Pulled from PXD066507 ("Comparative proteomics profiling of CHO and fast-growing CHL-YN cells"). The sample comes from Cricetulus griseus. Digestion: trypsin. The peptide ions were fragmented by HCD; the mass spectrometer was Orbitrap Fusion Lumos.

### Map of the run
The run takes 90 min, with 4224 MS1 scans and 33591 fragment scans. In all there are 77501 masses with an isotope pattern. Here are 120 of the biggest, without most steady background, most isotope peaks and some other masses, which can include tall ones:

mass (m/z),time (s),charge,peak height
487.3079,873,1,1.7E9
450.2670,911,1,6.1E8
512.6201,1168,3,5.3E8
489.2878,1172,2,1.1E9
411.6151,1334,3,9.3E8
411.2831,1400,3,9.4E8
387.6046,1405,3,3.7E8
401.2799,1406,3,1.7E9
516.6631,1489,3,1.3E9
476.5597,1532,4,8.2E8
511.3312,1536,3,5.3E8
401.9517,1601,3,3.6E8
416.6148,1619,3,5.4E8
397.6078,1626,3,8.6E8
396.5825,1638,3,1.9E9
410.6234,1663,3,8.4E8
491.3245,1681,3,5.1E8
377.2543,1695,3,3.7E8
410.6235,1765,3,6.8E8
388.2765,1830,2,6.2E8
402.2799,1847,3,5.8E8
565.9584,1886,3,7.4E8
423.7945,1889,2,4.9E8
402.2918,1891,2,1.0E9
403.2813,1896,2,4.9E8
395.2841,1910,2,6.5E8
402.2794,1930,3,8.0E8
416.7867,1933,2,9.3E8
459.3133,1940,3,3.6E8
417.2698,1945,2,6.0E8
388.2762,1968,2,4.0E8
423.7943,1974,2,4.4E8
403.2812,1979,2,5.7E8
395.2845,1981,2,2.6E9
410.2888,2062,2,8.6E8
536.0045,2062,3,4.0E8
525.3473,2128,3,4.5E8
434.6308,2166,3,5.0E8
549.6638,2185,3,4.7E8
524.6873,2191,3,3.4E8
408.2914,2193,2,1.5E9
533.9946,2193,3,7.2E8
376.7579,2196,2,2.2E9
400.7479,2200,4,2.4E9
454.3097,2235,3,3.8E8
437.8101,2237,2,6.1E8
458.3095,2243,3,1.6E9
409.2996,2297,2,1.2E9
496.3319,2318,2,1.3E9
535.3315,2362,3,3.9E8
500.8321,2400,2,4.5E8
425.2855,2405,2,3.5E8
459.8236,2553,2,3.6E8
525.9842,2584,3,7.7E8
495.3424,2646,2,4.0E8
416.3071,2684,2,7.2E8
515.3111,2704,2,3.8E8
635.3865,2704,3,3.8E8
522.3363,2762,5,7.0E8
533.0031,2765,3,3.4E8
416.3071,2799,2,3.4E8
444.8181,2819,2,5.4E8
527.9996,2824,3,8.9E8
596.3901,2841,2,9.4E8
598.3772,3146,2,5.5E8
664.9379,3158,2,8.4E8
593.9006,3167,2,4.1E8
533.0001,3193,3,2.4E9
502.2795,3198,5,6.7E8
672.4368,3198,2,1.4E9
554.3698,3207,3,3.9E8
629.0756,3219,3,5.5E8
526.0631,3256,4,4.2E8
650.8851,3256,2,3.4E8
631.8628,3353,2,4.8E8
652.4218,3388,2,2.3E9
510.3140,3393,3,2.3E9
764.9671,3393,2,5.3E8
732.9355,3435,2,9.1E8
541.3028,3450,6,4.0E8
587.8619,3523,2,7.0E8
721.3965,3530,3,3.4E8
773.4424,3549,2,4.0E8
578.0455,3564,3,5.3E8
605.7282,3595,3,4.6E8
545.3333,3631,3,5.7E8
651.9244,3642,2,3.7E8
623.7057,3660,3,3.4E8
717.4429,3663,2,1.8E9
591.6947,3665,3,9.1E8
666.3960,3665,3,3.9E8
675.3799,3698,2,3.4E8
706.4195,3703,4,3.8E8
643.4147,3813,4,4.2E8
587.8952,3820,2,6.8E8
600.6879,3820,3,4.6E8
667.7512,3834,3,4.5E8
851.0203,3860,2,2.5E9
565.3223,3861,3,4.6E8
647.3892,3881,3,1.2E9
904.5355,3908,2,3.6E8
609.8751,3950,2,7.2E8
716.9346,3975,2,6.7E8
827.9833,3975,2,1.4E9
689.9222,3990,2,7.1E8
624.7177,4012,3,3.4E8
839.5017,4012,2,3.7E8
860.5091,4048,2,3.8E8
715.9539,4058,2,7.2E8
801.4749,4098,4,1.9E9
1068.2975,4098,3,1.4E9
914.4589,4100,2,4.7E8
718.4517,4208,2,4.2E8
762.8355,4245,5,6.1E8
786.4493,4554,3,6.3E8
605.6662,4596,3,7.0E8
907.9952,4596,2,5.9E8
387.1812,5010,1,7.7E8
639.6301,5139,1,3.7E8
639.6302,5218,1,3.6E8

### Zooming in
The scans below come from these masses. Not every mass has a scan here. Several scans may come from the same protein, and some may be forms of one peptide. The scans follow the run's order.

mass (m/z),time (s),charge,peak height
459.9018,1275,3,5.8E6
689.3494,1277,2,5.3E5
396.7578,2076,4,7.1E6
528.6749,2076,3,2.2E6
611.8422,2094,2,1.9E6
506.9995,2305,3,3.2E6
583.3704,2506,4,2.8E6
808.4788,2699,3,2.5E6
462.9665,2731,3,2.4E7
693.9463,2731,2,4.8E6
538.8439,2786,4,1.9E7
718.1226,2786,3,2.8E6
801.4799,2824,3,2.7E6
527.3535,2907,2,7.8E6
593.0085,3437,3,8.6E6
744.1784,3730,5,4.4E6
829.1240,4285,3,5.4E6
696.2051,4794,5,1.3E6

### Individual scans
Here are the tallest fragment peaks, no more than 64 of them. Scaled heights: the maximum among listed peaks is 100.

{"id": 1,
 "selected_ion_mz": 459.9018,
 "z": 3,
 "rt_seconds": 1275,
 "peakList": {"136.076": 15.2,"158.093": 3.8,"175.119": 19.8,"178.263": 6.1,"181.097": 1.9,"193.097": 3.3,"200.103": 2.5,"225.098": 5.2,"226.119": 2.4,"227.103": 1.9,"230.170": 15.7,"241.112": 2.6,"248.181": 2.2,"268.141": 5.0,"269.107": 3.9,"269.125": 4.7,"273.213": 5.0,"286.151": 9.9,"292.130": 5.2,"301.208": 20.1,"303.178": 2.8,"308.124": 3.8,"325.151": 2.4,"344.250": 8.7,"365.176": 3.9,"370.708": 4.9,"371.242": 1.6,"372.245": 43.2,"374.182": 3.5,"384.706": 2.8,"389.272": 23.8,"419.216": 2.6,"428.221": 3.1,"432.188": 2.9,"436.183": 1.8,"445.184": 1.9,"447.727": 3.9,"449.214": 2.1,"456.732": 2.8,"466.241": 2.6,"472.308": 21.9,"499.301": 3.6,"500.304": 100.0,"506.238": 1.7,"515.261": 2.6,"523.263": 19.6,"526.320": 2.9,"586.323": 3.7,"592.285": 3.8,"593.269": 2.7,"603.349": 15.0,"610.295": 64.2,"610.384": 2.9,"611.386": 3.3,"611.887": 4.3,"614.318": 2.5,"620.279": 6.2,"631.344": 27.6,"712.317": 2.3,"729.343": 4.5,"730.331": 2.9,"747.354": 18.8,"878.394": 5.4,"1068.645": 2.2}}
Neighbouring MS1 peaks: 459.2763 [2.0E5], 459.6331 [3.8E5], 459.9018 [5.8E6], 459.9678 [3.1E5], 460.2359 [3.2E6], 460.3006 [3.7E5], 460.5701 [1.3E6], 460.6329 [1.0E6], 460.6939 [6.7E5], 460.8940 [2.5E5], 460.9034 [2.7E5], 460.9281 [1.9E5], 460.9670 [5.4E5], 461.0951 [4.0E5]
Top hit: (+229.16)-AAQMHSGYQR
Certainty: almost certain
Other candidates: none
Marked peaks: 136.076 is Y immonium, 158.093 is y1-NH3+, 175.119 is y1+, 200.103 is internal-AQ, 225.098 is internal-HS, 230.170 is whole tag, 241.112 is internal-MH-CO, 269.107 is internal-MH, 273.213 is a1+, 286.151 is y2-NH3+, 292.130 is internal-YQ, 301.208 is b1+, 303.178 is y2+, 308.124 is internal-SGY, 344.250 is a2+, 365.176 is y6-H2O++, 372.245 is b2+, 374.182 is y6++, 384.706 is b5++, 419.216 is b6-H2O++, 428.221 is b6++, 436.183 is internal-SGYQ, 445.184 is internal-HSGY, 447.727 is b7-H2O++, 449.214 is y3-NH3+, 456.732 is b7++, 466.241 is y3+, 472.308 is a3+, 500.304 is b3+, 506.238 is y4-NH3+, 523.263 is y4+, 592.285 is y5-H2O+, 593.269 is y5-NH3+, 603.349 is a4+, 610.295 is y5+, 614.318 is b4-NH3+, 631.344 is b4+, 729.343 is y6-H2O+, 730.331 is y6-NH3+, 747.354 is y6+, 878.394 is y7+

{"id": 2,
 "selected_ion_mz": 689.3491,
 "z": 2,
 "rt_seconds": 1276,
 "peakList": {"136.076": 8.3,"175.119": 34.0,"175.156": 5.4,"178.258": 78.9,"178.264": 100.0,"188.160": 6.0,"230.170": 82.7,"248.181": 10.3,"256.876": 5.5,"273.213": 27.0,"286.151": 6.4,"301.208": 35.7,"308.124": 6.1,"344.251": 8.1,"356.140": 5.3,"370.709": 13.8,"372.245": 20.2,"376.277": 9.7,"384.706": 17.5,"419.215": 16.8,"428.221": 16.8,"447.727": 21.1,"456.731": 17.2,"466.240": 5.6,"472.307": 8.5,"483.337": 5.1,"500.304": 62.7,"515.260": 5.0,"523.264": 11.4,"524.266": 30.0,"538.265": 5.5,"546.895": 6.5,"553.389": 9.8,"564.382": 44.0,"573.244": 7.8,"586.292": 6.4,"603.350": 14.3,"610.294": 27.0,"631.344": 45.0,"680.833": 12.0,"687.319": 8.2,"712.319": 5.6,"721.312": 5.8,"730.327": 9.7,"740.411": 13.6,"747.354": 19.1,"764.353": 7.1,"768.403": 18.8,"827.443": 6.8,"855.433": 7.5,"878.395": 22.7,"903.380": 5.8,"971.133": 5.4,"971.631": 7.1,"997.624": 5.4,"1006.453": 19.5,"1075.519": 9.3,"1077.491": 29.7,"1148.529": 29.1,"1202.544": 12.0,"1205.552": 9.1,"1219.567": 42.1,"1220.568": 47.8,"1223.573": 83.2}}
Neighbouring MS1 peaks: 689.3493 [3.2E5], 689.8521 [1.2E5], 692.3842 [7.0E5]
The same neutral mass as scan 1, in a different charge state and at about the same time. Shared peaks include scan 1's b6++, b7++, y1+, y3+, y4+, y5+, y6+ and y7+.
Top hit: (+229.16)-AAQMHSGYQR
Certainty: almost certain
Other candidates: none
Marked peaks: 136.076 is Y immonium, 175.119 is y1+, 230.170 is whole tag, 273.213 is a1+, 286.151 is y2-NH3+, 301.208 is b1+, 308.124 is internal-SGY, 344.251 is a2+, 356.140 is internal-MHS, 372.245 is b2+, 384.706 is b5++, 419.215 is b6-H2O++, 428.221 is b6++, 447.727 is b7-H2O++, 456.731 is b7++, 466.240 is y3+, 472.307 is a3+, 500.304 is b3+, 523.264 is y4+, 538.265 is b8++, 603.350 is a4+, 610.294 is y5+, 631.344 is b4+, 680.833 is prec-NH3++, 730.327 is y6-NH3+, 740.411 is a5+, 747.354 is y6+, 768.403 is b5+, 827.443 is a6+, 855.433 is b6+, 878.395 is y7+, 1006.453 is y8+, 1075.519 is b8+, 1077.491 is y9+

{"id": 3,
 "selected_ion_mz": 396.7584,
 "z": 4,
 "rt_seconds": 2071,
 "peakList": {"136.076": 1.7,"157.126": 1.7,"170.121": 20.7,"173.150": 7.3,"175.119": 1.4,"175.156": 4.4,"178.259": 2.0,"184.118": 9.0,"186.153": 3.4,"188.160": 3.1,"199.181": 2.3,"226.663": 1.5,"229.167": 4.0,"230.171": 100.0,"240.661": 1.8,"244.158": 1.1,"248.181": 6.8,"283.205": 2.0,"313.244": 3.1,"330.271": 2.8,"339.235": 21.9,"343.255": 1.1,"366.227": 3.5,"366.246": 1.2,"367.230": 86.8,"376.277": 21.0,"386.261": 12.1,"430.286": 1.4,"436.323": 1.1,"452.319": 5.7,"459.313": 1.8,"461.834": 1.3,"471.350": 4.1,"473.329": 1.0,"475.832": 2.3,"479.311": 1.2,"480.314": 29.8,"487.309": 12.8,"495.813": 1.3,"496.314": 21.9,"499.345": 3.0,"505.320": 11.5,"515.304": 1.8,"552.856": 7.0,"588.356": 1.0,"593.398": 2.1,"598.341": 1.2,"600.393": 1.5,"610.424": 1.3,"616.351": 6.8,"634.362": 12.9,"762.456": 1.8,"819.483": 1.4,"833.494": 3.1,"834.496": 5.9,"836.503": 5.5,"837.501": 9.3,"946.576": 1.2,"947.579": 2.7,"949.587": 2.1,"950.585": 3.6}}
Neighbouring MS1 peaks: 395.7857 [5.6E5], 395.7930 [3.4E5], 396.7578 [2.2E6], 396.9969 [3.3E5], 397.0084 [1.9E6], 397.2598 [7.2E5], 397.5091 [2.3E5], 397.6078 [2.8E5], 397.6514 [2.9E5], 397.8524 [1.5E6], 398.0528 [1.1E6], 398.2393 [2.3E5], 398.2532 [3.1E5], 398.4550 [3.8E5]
Top hit: (+229.16)-HLLK(+229.16)EEK(+229.16)
Certainty: almost certain
Other candidates: none
Marked peaks: 184.118 is b1++, 230.171 is whole tag, 240.661 is b2++, 244.158 is y2-H2O++, 339.235 is a1+, 367.230 is b1+, 376.277 is y1+, 452.319 is a2+, 471.350 is internal-LK(+229.16), 475.832 is b4++, 480.314 is b2+, 487.309 is y2-H2O+, 496.314 is y4++, 505.320 is y2+, 552.856 is y5++, 593.398 is b3+, 600.393 is y6-H2O++, 616.351 is y3-H2O+, 634.362 is y3+

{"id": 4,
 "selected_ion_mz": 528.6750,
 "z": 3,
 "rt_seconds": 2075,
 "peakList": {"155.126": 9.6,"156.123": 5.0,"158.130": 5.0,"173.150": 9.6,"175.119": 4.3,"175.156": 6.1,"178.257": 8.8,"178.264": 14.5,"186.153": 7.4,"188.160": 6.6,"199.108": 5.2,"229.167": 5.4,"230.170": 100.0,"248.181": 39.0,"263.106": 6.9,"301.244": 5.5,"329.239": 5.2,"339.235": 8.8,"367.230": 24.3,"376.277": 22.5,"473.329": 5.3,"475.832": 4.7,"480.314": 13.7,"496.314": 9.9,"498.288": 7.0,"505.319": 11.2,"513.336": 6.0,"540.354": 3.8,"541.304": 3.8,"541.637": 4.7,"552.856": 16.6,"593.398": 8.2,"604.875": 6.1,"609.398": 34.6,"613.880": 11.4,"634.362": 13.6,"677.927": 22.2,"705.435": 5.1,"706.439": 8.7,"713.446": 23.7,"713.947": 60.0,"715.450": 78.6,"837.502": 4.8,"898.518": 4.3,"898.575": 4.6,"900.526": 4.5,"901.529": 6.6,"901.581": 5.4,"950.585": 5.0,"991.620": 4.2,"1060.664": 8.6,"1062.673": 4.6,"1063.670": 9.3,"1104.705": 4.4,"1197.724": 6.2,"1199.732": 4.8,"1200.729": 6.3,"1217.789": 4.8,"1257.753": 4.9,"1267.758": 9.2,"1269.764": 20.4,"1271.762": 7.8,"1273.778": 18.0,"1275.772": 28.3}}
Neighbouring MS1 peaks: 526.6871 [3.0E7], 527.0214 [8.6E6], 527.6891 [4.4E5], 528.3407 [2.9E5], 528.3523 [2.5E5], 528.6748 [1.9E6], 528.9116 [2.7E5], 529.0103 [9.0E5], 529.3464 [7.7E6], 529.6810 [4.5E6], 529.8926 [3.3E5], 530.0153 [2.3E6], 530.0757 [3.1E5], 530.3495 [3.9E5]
The same neutral mass as scan 3, at another charge and at about the same time. Shared peaks include that scan's b2+, b3+, b4++, y1+, y2+, y3+, y4++ and y5++.
Top hit: (+229.16)-HLLK(+229.16)EEK(+229.16)
Certainty: almost certain
Other candidates: none
Marked peaks: 230.170 is whole tag, 339.235 is a1+, 367.230 is b1+, 376.277 is y1+, 475.832 is b4++, 480.314 is b2+, 496.314 is y4++, 505.319 is y2+, 540.354 is b5++, 552.856 is y5++, 593.398 is b3+, 604.875 is b6++, 609.398 is y6++, 634.362 is y3+, 991.620 is y4+, 1062.673 is b5-NH3+, 1104.705 is y5+, 1217.789 is y6+

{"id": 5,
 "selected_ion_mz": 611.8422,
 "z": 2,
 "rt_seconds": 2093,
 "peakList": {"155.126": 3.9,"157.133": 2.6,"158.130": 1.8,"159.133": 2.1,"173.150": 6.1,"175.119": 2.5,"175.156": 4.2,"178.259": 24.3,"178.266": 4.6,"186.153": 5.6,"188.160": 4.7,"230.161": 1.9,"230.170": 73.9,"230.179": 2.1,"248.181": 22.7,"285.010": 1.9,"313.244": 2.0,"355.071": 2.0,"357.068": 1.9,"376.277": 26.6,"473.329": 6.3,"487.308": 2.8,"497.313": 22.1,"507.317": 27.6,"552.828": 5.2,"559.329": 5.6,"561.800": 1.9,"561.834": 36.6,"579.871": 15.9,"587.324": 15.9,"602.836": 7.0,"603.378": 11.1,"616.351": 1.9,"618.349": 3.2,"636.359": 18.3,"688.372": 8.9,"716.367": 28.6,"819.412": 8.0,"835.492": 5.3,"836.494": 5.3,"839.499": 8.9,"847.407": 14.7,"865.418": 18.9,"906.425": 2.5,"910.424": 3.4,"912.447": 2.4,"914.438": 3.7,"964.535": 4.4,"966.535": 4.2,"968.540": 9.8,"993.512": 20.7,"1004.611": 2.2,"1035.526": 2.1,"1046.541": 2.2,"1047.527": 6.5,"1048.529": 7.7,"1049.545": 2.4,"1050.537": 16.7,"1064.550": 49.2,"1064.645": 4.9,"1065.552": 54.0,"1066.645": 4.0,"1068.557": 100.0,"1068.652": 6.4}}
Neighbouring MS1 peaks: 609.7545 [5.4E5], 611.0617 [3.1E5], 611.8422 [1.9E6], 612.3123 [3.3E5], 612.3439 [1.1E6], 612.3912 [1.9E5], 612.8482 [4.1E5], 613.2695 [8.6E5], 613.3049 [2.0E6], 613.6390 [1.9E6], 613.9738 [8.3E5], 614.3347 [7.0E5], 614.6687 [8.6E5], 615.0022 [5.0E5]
Top hit: unassigned

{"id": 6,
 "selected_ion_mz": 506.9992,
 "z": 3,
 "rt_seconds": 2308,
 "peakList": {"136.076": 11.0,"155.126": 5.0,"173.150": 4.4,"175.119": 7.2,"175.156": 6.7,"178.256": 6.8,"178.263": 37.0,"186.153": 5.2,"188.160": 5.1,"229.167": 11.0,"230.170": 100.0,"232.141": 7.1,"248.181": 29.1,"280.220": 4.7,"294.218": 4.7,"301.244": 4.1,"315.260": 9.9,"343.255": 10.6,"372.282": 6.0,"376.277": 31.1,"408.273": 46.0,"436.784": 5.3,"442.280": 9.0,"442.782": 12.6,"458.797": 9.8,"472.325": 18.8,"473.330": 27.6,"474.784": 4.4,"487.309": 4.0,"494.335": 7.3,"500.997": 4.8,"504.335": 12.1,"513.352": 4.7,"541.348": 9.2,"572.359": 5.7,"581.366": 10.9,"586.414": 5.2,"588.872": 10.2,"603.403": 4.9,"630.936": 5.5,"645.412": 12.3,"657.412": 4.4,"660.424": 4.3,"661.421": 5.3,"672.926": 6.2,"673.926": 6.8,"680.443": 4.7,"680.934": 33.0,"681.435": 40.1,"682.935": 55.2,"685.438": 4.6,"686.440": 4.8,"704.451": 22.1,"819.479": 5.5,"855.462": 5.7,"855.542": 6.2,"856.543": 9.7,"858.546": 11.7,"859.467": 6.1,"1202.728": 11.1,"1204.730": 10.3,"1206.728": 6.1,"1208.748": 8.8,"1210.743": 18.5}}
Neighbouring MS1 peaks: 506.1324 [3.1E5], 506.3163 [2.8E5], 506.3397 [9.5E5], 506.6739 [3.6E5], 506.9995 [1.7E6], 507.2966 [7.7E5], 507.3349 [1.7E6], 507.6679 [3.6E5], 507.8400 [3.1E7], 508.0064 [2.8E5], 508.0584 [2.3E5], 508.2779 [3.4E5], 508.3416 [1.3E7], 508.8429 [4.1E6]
Top hit: (+229.16)-IK(+229.16)DTVQK(+229.16)
Certainty: almost certain
Other candidates: none
Marked peaks: 230.170 is whole tag, 315.260 is a1+, 343.255 is b1+, 376.277 is y1+, 408.273 is b3++, 458.797 is b4++, 487.309 is y2-NH3+, 500.997 is prec-H2O+++, 504.335 is y2+, 572.359 is b6++, 588.872 is y6++, 603.403 is y3+, 686.440 is y4-H2O+, 704.451 is y4+, 819.479 is y5+

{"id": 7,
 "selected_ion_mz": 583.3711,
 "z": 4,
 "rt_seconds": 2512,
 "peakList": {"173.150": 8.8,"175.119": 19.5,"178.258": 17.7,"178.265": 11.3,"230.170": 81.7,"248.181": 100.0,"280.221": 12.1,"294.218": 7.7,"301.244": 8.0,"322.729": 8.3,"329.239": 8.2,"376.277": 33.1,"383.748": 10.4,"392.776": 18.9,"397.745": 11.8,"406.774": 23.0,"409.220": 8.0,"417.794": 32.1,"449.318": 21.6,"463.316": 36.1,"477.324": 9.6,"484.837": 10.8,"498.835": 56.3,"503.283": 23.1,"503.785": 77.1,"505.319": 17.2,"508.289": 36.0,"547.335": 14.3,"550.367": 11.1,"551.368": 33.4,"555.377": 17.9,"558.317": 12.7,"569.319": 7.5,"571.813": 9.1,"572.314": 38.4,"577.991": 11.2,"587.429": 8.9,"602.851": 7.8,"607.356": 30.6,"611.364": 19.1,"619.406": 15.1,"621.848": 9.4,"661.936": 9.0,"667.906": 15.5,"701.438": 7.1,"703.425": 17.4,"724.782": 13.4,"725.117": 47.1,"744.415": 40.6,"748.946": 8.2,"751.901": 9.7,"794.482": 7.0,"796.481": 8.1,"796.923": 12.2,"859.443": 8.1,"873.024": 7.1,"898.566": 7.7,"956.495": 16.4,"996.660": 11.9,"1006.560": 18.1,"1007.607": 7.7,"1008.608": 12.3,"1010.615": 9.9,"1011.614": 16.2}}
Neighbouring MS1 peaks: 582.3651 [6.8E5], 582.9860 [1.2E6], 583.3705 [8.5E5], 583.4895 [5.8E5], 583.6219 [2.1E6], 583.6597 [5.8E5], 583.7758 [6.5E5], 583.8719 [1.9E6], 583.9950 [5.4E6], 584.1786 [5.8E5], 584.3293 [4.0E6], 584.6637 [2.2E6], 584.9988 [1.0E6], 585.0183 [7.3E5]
Top hit: (+229.16)-K(+229.16)GPALAIQSGDK(+229.16)TK(+229.16)
Certainty: almost certain
Other candidates: none
Marked peaks: 230.170 is whole tag, 294.218 is b1++, 322.729 is b2++, 376.277 is y1+, 406.774 is b4++, 417.794 is y3++, 463.316 is b5++, 477.324 is y2+, 498.835 is b6++, 547.335 is y6++, 555.377 is b7++, 587.429 is b1+, 602.851 is y7-NH3++, 611.364 is y7++, 619.406 is b8++, 667.906 is y8++, 703.425 is y9++, 748.946 is b11++, 996.660 is b6+

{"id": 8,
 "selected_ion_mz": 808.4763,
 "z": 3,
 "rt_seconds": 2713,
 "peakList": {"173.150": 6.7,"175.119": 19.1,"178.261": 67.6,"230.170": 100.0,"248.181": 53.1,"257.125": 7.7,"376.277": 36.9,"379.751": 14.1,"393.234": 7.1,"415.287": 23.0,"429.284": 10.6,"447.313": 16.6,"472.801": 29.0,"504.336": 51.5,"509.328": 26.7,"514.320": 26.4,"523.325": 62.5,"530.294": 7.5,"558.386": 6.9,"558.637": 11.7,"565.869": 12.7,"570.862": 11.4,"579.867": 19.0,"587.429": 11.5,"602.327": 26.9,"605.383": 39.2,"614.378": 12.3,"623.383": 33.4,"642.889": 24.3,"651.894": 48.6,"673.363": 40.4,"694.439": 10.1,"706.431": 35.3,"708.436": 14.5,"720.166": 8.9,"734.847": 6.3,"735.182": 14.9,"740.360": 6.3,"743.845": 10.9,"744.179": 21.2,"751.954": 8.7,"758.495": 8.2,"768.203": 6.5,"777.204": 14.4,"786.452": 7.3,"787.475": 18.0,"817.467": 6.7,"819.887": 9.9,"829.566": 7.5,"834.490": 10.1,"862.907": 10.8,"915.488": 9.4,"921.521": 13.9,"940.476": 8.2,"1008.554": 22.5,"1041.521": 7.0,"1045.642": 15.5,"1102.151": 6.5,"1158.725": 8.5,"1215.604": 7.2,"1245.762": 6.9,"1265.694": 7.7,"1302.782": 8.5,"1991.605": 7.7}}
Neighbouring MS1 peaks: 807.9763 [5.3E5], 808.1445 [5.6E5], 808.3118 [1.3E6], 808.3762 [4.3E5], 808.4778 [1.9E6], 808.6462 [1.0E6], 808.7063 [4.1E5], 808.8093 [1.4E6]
Top hit: (+229.16)-K(+229.16)GNVSTISGLSSQTTGAK(+229.16)
Certainty: almost certain
Other candidates: none
Marked peaks: 230.170 is whole tag, 376.277 is y1+, 379.751 is b3++, 429.284 is b4++, 447.313 is y2+, 472.801 is b5++, 504.336 is y3+, 514.320 is b6-H2O++, 523.325 is b6++, 570.862 is b7-H2O++, 579.867 is b7++, 587.429 is b1+, 605.383 is y4+, 614.378 is b8-H2O++, 623.383 is b8++, 642.889 is b9-H2O++, 651.894 is b9++, 706.431 is y5+, 708.436 is b10++, 751.954 is b11++, 758.495 is b3+, 817.467 is y6-NH3+, 834.490 is y6+, 921.521 is y7+, 1008.554 is y8+, 1045.642 is b6+, 1158.725 is b7+, 1245.762 is b8+, 1265.694 is y11+, 1302.782 is b9+

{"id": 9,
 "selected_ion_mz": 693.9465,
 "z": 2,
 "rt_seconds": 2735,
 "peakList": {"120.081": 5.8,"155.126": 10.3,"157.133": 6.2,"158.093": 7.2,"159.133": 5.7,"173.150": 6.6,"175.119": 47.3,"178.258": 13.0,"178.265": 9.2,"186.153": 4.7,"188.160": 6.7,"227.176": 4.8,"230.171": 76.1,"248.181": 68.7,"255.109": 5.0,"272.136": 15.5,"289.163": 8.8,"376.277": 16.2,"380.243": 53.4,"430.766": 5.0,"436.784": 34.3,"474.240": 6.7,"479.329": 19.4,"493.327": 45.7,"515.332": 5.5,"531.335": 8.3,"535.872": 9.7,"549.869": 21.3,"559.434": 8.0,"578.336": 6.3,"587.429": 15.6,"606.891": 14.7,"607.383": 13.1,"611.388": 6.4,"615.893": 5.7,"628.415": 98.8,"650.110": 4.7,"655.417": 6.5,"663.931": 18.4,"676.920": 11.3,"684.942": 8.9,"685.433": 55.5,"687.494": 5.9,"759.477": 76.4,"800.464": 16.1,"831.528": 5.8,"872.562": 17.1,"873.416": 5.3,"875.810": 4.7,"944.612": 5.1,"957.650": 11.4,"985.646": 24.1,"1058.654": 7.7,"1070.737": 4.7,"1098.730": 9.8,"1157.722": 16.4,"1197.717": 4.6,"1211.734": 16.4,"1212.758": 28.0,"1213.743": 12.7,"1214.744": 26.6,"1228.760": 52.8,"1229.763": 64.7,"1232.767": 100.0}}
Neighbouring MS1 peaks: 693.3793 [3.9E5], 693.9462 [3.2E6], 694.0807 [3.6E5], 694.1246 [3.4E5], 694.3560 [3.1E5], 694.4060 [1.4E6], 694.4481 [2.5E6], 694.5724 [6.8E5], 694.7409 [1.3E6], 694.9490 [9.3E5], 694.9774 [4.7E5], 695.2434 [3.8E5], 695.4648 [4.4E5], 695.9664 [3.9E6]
Top hit: (+229.16)-K(+229.16)GDLLLNR
Certainty: almost certain
Other candidates: none
Marked peaks: 158.093 is y1-NH3+, 175.119 is y1+, 227.176 is internal-LL, 230.171 is whole tag, 272.136 is y2-NH3+, 289.163 is y2+, 436.784 is b4++, 493.327 is b5++, 515.332 is y4+, 549.869 is b6++, 559.434 is a1+, 587.429 is b1+, 606.891 is b7++, 611.388 is y5-NH3+, 628.415 is y5+, 684.942 is prec-H2O++, 685.433 is prec-NH3++, 759.477 is b3+, 800.464 is y7+, 872.562 is b4+, 957.650 is a5+, 985.646 is b5+, 1070.737 is a6+, 1098.730 is b6+

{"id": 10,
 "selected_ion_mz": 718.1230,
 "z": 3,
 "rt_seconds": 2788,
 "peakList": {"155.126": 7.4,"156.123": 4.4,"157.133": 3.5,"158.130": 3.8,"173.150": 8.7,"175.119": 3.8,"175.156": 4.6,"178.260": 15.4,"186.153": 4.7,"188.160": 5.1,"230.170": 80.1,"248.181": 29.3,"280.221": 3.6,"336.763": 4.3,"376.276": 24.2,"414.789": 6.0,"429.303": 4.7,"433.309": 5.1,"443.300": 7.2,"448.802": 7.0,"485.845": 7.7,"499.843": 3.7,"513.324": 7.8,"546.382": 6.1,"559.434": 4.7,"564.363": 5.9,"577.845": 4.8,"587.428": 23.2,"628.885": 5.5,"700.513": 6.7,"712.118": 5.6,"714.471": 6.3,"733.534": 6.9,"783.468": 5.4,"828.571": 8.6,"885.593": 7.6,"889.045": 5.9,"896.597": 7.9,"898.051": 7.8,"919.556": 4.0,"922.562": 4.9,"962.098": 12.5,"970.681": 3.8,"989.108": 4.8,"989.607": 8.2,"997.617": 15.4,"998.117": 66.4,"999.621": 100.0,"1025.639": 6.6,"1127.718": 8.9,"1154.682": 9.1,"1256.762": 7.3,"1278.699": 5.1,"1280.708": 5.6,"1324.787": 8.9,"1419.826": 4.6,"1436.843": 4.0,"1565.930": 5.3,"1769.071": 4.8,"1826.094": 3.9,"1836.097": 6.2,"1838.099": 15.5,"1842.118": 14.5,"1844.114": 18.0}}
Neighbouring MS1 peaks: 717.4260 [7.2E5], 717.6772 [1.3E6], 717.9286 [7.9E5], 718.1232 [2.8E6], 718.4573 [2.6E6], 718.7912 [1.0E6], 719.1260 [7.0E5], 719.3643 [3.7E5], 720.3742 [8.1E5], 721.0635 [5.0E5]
Top hit: (+229.16)-K(+229.16)IQGIEEYK(+229.16)K(+229.16)
Certainty: almost certain
Other candidates: none
Marked peaks: 230.170 is whole tag, 376.276 is y1+, 414.789 is b3++, 443.300 is b4++, 448.802 is y3++, 499.843 is b5++, 513.324 is y4++, 559.434 is a1+, 564.363 is b6++, 577.845 is y5++, 587.428 is b1+, 628.885 is b7++, 700.513 is b2+, 712.118 is prec-H2O+++, 733.534 is y2+, 783.468 is y9++, 828.571 is b3+, 885.593 is b4+, 889.045 is b9++, 896.597 is y3+, 1025.639 is y4+, 1127.718 is b6+, 1154.682 is y5+, 1256.762 is b7+, 1324.787 is y7+, 1419.826 is b8+, 1565.930 is y9+

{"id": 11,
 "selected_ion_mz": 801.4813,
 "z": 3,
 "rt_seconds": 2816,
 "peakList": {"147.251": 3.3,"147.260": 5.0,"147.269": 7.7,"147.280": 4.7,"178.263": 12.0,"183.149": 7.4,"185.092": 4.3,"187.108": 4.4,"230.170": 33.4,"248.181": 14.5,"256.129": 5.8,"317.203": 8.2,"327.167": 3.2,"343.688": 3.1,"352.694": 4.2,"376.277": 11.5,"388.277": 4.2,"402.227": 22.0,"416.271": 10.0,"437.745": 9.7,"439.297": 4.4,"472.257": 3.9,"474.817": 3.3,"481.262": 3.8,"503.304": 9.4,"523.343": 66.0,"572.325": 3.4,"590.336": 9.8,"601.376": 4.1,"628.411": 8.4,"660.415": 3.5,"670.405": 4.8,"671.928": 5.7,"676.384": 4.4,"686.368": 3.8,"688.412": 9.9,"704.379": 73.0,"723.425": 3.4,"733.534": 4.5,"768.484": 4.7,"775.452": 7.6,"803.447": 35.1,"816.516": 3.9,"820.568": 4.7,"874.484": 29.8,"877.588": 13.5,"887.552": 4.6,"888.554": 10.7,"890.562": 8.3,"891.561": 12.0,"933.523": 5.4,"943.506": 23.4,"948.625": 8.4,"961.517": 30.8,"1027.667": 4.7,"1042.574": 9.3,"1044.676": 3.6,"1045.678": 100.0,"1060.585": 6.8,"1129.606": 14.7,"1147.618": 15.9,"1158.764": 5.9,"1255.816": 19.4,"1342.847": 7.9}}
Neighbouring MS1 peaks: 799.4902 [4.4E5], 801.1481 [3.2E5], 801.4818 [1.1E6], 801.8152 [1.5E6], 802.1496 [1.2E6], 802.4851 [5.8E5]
Top hit: (+229.16)-SVSSNVASVSPIPAGSK(+229.16)K(+229.16)
Certainty: almost certain
Other candidates: none
Marked peaks: 185.092 is internal-SP, 187.108 is internal-VS, 230.170 is whole tag, 317.203 is b1+, 376.277 is y1+, 388.277 is a2+, 416.271 is b2+, 439.297 is y4++, 474.817 is y5++, 503.304 is b3+, 523.343 is y6++, 572.325 is b4-H2O+, 590.336 is b4+, 628.411 is y8++, 670.405 is internal-PAGSK(+229.16), 671.928 is y9++, 676.384 is a5+, 686.368 is b5-H2O+, 704.379 is b5+, 733.534 is y2+, 775.452 is a6+, 803.447 is b6+, 820.568 is y3+, 874.484 is b7+, 877.588 is y4+, 933.523 is a8+, 943.506 is b8-H2O+, 948.625 is y5+, 961.517 is b8+, 1027.667 is y6-H2O+, 1042.574 is b9-H2O+, 1045.678 is y6+, 1060.585 is b9+, 1129.606 is b10-H2O+, 1147.618 is b10+, 1158.764 is y7+, 1255.816 is y8+, 1342.847 is y9+

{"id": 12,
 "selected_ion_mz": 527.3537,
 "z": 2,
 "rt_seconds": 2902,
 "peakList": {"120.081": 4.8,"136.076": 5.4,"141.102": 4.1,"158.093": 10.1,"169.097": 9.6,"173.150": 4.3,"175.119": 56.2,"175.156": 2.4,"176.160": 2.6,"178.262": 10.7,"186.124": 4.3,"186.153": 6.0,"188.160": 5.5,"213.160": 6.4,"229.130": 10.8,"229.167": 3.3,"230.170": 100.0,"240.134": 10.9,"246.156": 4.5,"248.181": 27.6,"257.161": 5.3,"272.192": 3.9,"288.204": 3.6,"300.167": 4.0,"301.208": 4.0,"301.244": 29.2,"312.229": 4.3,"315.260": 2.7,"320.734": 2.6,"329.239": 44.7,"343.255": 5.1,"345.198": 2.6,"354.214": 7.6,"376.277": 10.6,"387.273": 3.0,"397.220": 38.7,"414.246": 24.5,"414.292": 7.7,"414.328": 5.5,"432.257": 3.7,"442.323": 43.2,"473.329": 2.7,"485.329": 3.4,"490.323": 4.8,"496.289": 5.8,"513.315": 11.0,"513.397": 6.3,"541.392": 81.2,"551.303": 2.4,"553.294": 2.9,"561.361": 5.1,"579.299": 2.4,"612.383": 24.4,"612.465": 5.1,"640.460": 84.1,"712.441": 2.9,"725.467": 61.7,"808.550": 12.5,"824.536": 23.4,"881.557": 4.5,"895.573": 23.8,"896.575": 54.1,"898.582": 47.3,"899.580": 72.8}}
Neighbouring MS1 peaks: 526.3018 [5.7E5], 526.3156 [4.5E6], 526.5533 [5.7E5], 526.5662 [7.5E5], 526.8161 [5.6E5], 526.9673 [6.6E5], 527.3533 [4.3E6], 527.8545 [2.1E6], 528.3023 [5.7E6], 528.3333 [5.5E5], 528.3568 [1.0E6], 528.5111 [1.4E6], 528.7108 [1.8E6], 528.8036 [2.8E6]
Top hit: (+229.16)-VIVVPAAR
Certainty: almost certain
Other candidates: none
Marked peaks: 141.102 is internal-PA-CO, 158.093 is y1-NH3+, 169.097 is internal-PA, 175.119 is y1+, 213.160 is internal-IV, 229.130 is y2-NH3+, 230.170 is whole tag, 240.134 is internal-PAA, 246.156 is y2+, 257.161 is y5++, 300.167 is y3-NH3+, 301.244 is a1+, 312.229 is internal-IVV, 329.239 is b1+, 397.220 is y4-NH3+, 414.246 is y4+, 414.328 is a2+, 442.323 is b2+, 496.289 is y5-NH3+, 513.315 is y5+, 513.397 is a3+, 541.392 is b3+, 612.383 is y6+, 612.465 is a4+, 640.460 is b4+, 725.467 is y7+, 808.550 is b6+

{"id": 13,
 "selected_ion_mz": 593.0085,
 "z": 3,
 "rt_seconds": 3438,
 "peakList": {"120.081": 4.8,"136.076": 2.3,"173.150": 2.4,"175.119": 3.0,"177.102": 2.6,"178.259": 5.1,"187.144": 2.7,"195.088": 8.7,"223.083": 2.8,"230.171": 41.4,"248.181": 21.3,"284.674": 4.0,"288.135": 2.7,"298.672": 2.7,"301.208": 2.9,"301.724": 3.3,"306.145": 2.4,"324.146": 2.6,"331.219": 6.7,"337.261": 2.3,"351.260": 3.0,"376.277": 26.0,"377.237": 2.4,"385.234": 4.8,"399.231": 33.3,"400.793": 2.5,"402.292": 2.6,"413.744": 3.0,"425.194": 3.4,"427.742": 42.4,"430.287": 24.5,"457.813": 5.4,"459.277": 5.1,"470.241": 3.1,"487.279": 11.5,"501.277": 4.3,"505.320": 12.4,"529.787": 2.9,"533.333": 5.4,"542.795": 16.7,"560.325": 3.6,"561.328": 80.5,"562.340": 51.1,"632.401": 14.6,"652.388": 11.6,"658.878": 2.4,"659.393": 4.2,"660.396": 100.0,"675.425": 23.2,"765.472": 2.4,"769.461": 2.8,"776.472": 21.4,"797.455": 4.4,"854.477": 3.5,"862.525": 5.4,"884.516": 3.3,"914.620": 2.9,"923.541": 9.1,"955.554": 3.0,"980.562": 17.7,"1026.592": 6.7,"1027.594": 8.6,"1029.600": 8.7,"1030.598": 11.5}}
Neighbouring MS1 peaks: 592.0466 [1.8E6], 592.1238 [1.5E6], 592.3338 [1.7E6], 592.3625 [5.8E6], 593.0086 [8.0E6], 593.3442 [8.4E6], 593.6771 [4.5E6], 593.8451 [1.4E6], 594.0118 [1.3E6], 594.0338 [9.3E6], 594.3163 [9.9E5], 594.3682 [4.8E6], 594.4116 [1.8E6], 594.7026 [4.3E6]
Top hit: (+229.16)-TVMVHGFTLGEK(+229.16)
Certainty: almost certain
Other candidates: none
Marked peaks: 120.081 is F immonium, 195.088 is internal-HG, 230.171 is whole tag, 288.135 is internal-GFT-H2O, 306.145 is internal-GFT, 331.219 is b1+, 376.277 is y1+, 399.231 is b5++, 402.292 is a2+, 425.194 is internal-MVHG, 427.742 is b6++, 430.287 is b2+, 501.277 is b7++, 505.320 is y2+, 533.333 is a3+, 542.795 is b8-H2O++, 561.328 is b3+, 562.340 is y3+, 632.401 is a4+, 660.396 is b4+, 675.425 is y4+, 769.461 is a5+, 776.472 is y5+, 797.455 is b5+, 854.477 is b6+, 923.541 is y6+, 980.562 is y7+

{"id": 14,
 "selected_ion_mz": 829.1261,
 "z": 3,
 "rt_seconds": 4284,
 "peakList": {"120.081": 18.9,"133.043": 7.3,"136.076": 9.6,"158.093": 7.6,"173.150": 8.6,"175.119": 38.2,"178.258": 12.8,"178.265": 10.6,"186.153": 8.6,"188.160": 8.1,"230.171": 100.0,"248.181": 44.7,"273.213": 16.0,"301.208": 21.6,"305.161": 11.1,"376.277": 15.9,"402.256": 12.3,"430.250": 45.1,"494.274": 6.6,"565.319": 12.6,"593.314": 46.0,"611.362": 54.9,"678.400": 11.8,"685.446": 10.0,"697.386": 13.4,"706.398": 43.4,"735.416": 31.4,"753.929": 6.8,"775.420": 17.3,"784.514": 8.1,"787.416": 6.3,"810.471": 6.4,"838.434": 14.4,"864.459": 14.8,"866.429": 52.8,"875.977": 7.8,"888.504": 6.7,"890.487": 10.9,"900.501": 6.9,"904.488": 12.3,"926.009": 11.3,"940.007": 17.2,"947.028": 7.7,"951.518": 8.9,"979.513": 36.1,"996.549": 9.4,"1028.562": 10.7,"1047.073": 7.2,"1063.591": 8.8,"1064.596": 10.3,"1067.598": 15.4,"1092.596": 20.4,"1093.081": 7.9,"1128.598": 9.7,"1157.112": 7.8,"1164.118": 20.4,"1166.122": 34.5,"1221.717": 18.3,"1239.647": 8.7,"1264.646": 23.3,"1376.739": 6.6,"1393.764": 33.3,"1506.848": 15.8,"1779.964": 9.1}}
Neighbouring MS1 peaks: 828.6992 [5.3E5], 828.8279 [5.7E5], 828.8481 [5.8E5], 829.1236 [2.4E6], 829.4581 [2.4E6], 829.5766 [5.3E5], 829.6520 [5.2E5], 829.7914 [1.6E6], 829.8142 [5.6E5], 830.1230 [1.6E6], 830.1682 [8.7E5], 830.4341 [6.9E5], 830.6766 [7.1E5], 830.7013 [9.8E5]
Top hit: (+229.16)-AEYLC(+57.02)LIGDK(+229.16)EGALTAFR
Certainty: almost certain
Other candidates: none
Marked peaks: 120.081 is F immonium, 133.043 is C(cam) immonium, 136.076 is Y immonium, 158.093 is y1-NH3+, 175.119 is y1+, 230.171 is whole tag, 273.213 is a1+, 301.208 is b1+, 305.161 is y2-NH3+, 402.256 is a2+, 430.250 is b2+, 494.274 is y4+, 565.319 is a3+, 593.314 is b3+, 611.362 is y9++, 678.400 is y6+, 697.386 is y11++, 706.398 is b4+, 735.416 is y7+, 753.929 is y12++, 810.471 is y13++, 838.434 is a5+, 864.459 is y8+, 866.429 is b5+, 875.977 is b11++, 890.487 is y14++, 904.488 is b12++, 940.007 is b13++, 947.028 is y15++, 951.518 is a6+, 979.513 is b6+, 996.549 is b14++, 1028.562 is y16++, 1047.073 is b15++, 1064.596 is a7+, 1092.596 is b7+, 1093.081 is y17++, 1221.717 is y9+, 1264.646 is b9+, 1376.739 is y11-NH3+, 1393.764 is y11+, 1506.848 is y12+, 1779.964 is y14+

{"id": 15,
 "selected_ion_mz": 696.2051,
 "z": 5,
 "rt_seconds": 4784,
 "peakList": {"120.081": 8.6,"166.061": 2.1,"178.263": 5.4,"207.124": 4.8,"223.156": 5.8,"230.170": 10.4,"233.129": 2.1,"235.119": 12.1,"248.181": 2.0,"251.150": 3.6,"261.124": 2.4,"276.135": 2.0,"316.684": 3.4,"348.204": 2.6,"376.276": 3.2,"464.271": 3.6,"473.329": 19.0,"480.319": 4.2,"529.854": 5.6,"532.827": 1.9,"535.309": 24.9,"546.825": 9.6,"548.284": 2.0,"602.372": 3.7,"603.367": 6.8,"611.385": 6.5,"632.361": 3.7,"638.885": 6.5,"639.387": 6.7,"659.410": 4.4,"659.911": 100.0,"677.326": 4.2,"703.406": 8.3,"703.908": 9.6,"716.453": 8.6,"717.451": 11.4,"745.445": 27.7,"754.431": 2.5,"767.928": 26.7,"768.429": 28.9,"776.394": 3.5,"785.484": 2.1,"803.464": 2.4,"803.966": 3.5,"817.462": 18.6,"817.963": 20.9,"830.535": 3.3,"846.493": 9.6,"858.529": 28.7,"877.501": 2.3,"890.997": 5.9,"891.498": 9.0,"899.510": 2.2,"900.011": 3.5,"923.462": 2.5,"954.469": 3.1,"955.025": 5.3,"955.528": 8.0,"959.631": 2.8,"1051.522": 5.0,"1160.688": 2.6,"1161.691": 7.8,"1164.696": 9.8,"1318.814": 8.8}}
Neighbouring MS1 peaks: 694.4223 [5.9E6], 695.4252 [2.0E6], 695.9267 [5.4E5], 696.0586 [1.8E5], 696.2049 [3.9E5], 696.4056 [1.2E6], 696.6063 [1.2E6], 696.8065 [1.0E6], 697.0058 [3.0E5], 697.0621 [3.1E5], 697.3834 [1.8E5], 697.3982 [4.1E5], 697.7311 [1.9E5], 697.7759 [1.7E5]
Top hit: (+229.16)-SFAPILPHLAEEVFQHIPYVK(+229.16)EPK(+229.16)
Certainty: almost certain
Other candidates: none
Marked peaks: 120.081 is F immonium, 207.124 is internal-PH-CO, 223.156 is internal-HL-CO, 230.170 is whole tag, 233.129 is internal-PY-CO, 235.119 is internal-PH, 251.150 is internal-HL, 261.124 is internal-PY, 276.135 is internal-FQ, 348.204 is internal-LPH, 376.276 is y1+, 464.271 is b2+, 473.329 is y2+, 480.319 is y4++, 529.854 is y5++, 535.309 is b3+, 546.825 is b8++, 548.284 is internal-PHLAE, 602.372 is y3+, 603.367 is b9++, 611.385 is y6++, 632.361 is b4+, 638.885 is b10++, 639.387 is b10++ isotope, 659.911 is y7++, 677.326 is internal-PHLAEE, 703.406 is b11++, 703.908 is b11++ isotope, 716.453 is y8++, 717.451 is a5+, 745.445 is b5+, 767.928 is b12++, 768.429 is b12++ isotope, 817.462 is b13++, 817.963 is b13++ isotope, 830.535 is a6+, 846.493 is internal-PYVK(+229.16)E, 858.529 is b6+, 890.997 is b14++, 891.498 is b14++ isotope, 955.025 is b15++, 955.528 is b15++ isotope, 959.631 is y4+, 1318.814 is y7+

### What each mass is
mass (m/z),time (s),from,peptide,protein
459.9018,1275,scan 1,(+229.16)-AAQMHSGYQR,RNA-binding protein 14 (A0A061I8L8)
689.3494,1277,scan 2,(+229.16)-AAQMHSGYQR,RNA-binding protein 14 (A0A061I8L8)
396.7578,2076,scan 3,(+229.16)-HLLK(+229.16)EEK(+229.16),Iars2
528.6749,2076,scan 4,(+229.16)-HLLK(+229.16)EEK(+229.16),Iars2
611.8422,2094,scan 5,no label,-
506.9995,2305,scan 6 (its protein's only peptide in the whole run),(+229.16)-IK(+229.16)DTVQK(+229.16),Protein RMD5-like B (G3H2E0) (rests on one peptide)
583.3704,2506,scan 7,(+229.16)-K(+229.16)GPALAIQSGDK(+229.16)TK(+229.16),RNA-binding protein 14 (A0A061I8L8)
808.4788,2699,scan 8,(+229.16)-K(+229.16)GNVSTISGLSSQTTGAK(+229.16),Nbea
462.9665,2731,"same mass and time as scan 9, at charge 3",(+229.16)-K(+229.16)GDLLLNR,Psmd6
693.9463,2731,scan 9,(+229.16)-K(+229.16)GDLLLNR,Psmd6
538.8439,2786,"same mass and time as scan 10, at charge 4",(+229.16)-K(+229.16)IQGIEEYK(+229.16)K(+229.16),Dync1li1
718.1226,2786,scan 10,(+229.16)-K(+229.16)IQGIEEYK(+229.16)K(+229.16),Dync1li1
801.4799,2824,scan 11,(+229.16)-SVSSNVASVSPIPAGSK(+229.16)K(+229.16),Dync1li1
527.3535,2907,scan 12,(+229.16)-VIVVPAAR,Iars2
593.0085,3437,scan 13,(+229.16)-TVMVHGFTLGEK(+229.16),Iars2
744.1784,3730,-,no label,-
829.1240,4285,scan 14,(+229.16)-AEYLC(+57.02)LIGDK(+229.16)EGALTAFR,Psmd6
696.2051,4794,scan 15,(+229.16)-SFAPILPHLAEEVFQHIPYVK(+229.16)EPK(+229.16),Iars2

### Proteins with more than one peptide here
- Scans 1, 2 and 7: 2 peptides of RNA-binding protein 14 (LOC100757535, A0A061I8L8). These scans cover residues 153-166 and 658-667 of its 669 residues.
- Scans 3, 4, 12, 13 and 15: 4 peptides of Isoleucine--tRNA ligase, mitochondrial (Iars2, A0A8C2MXZ6). These scans cover residues 452-458, 650-661, 833-856 and 977-984 of its 1012 residues.
- Scans 9 and 14: 2 peptides of 26S proteasome non-ATPase regulatory subunit 6 (Psmd6, G3HIS0). These scans cover residues 108-125 and 372-379 of its 389 residues.
- Scans 10 and 11: 2 peptides of Dynein light intermediate chain (Dync1li1, A0A8C2QLB3). These scans cover residues 86-95 and 412-429 of its 523 residues.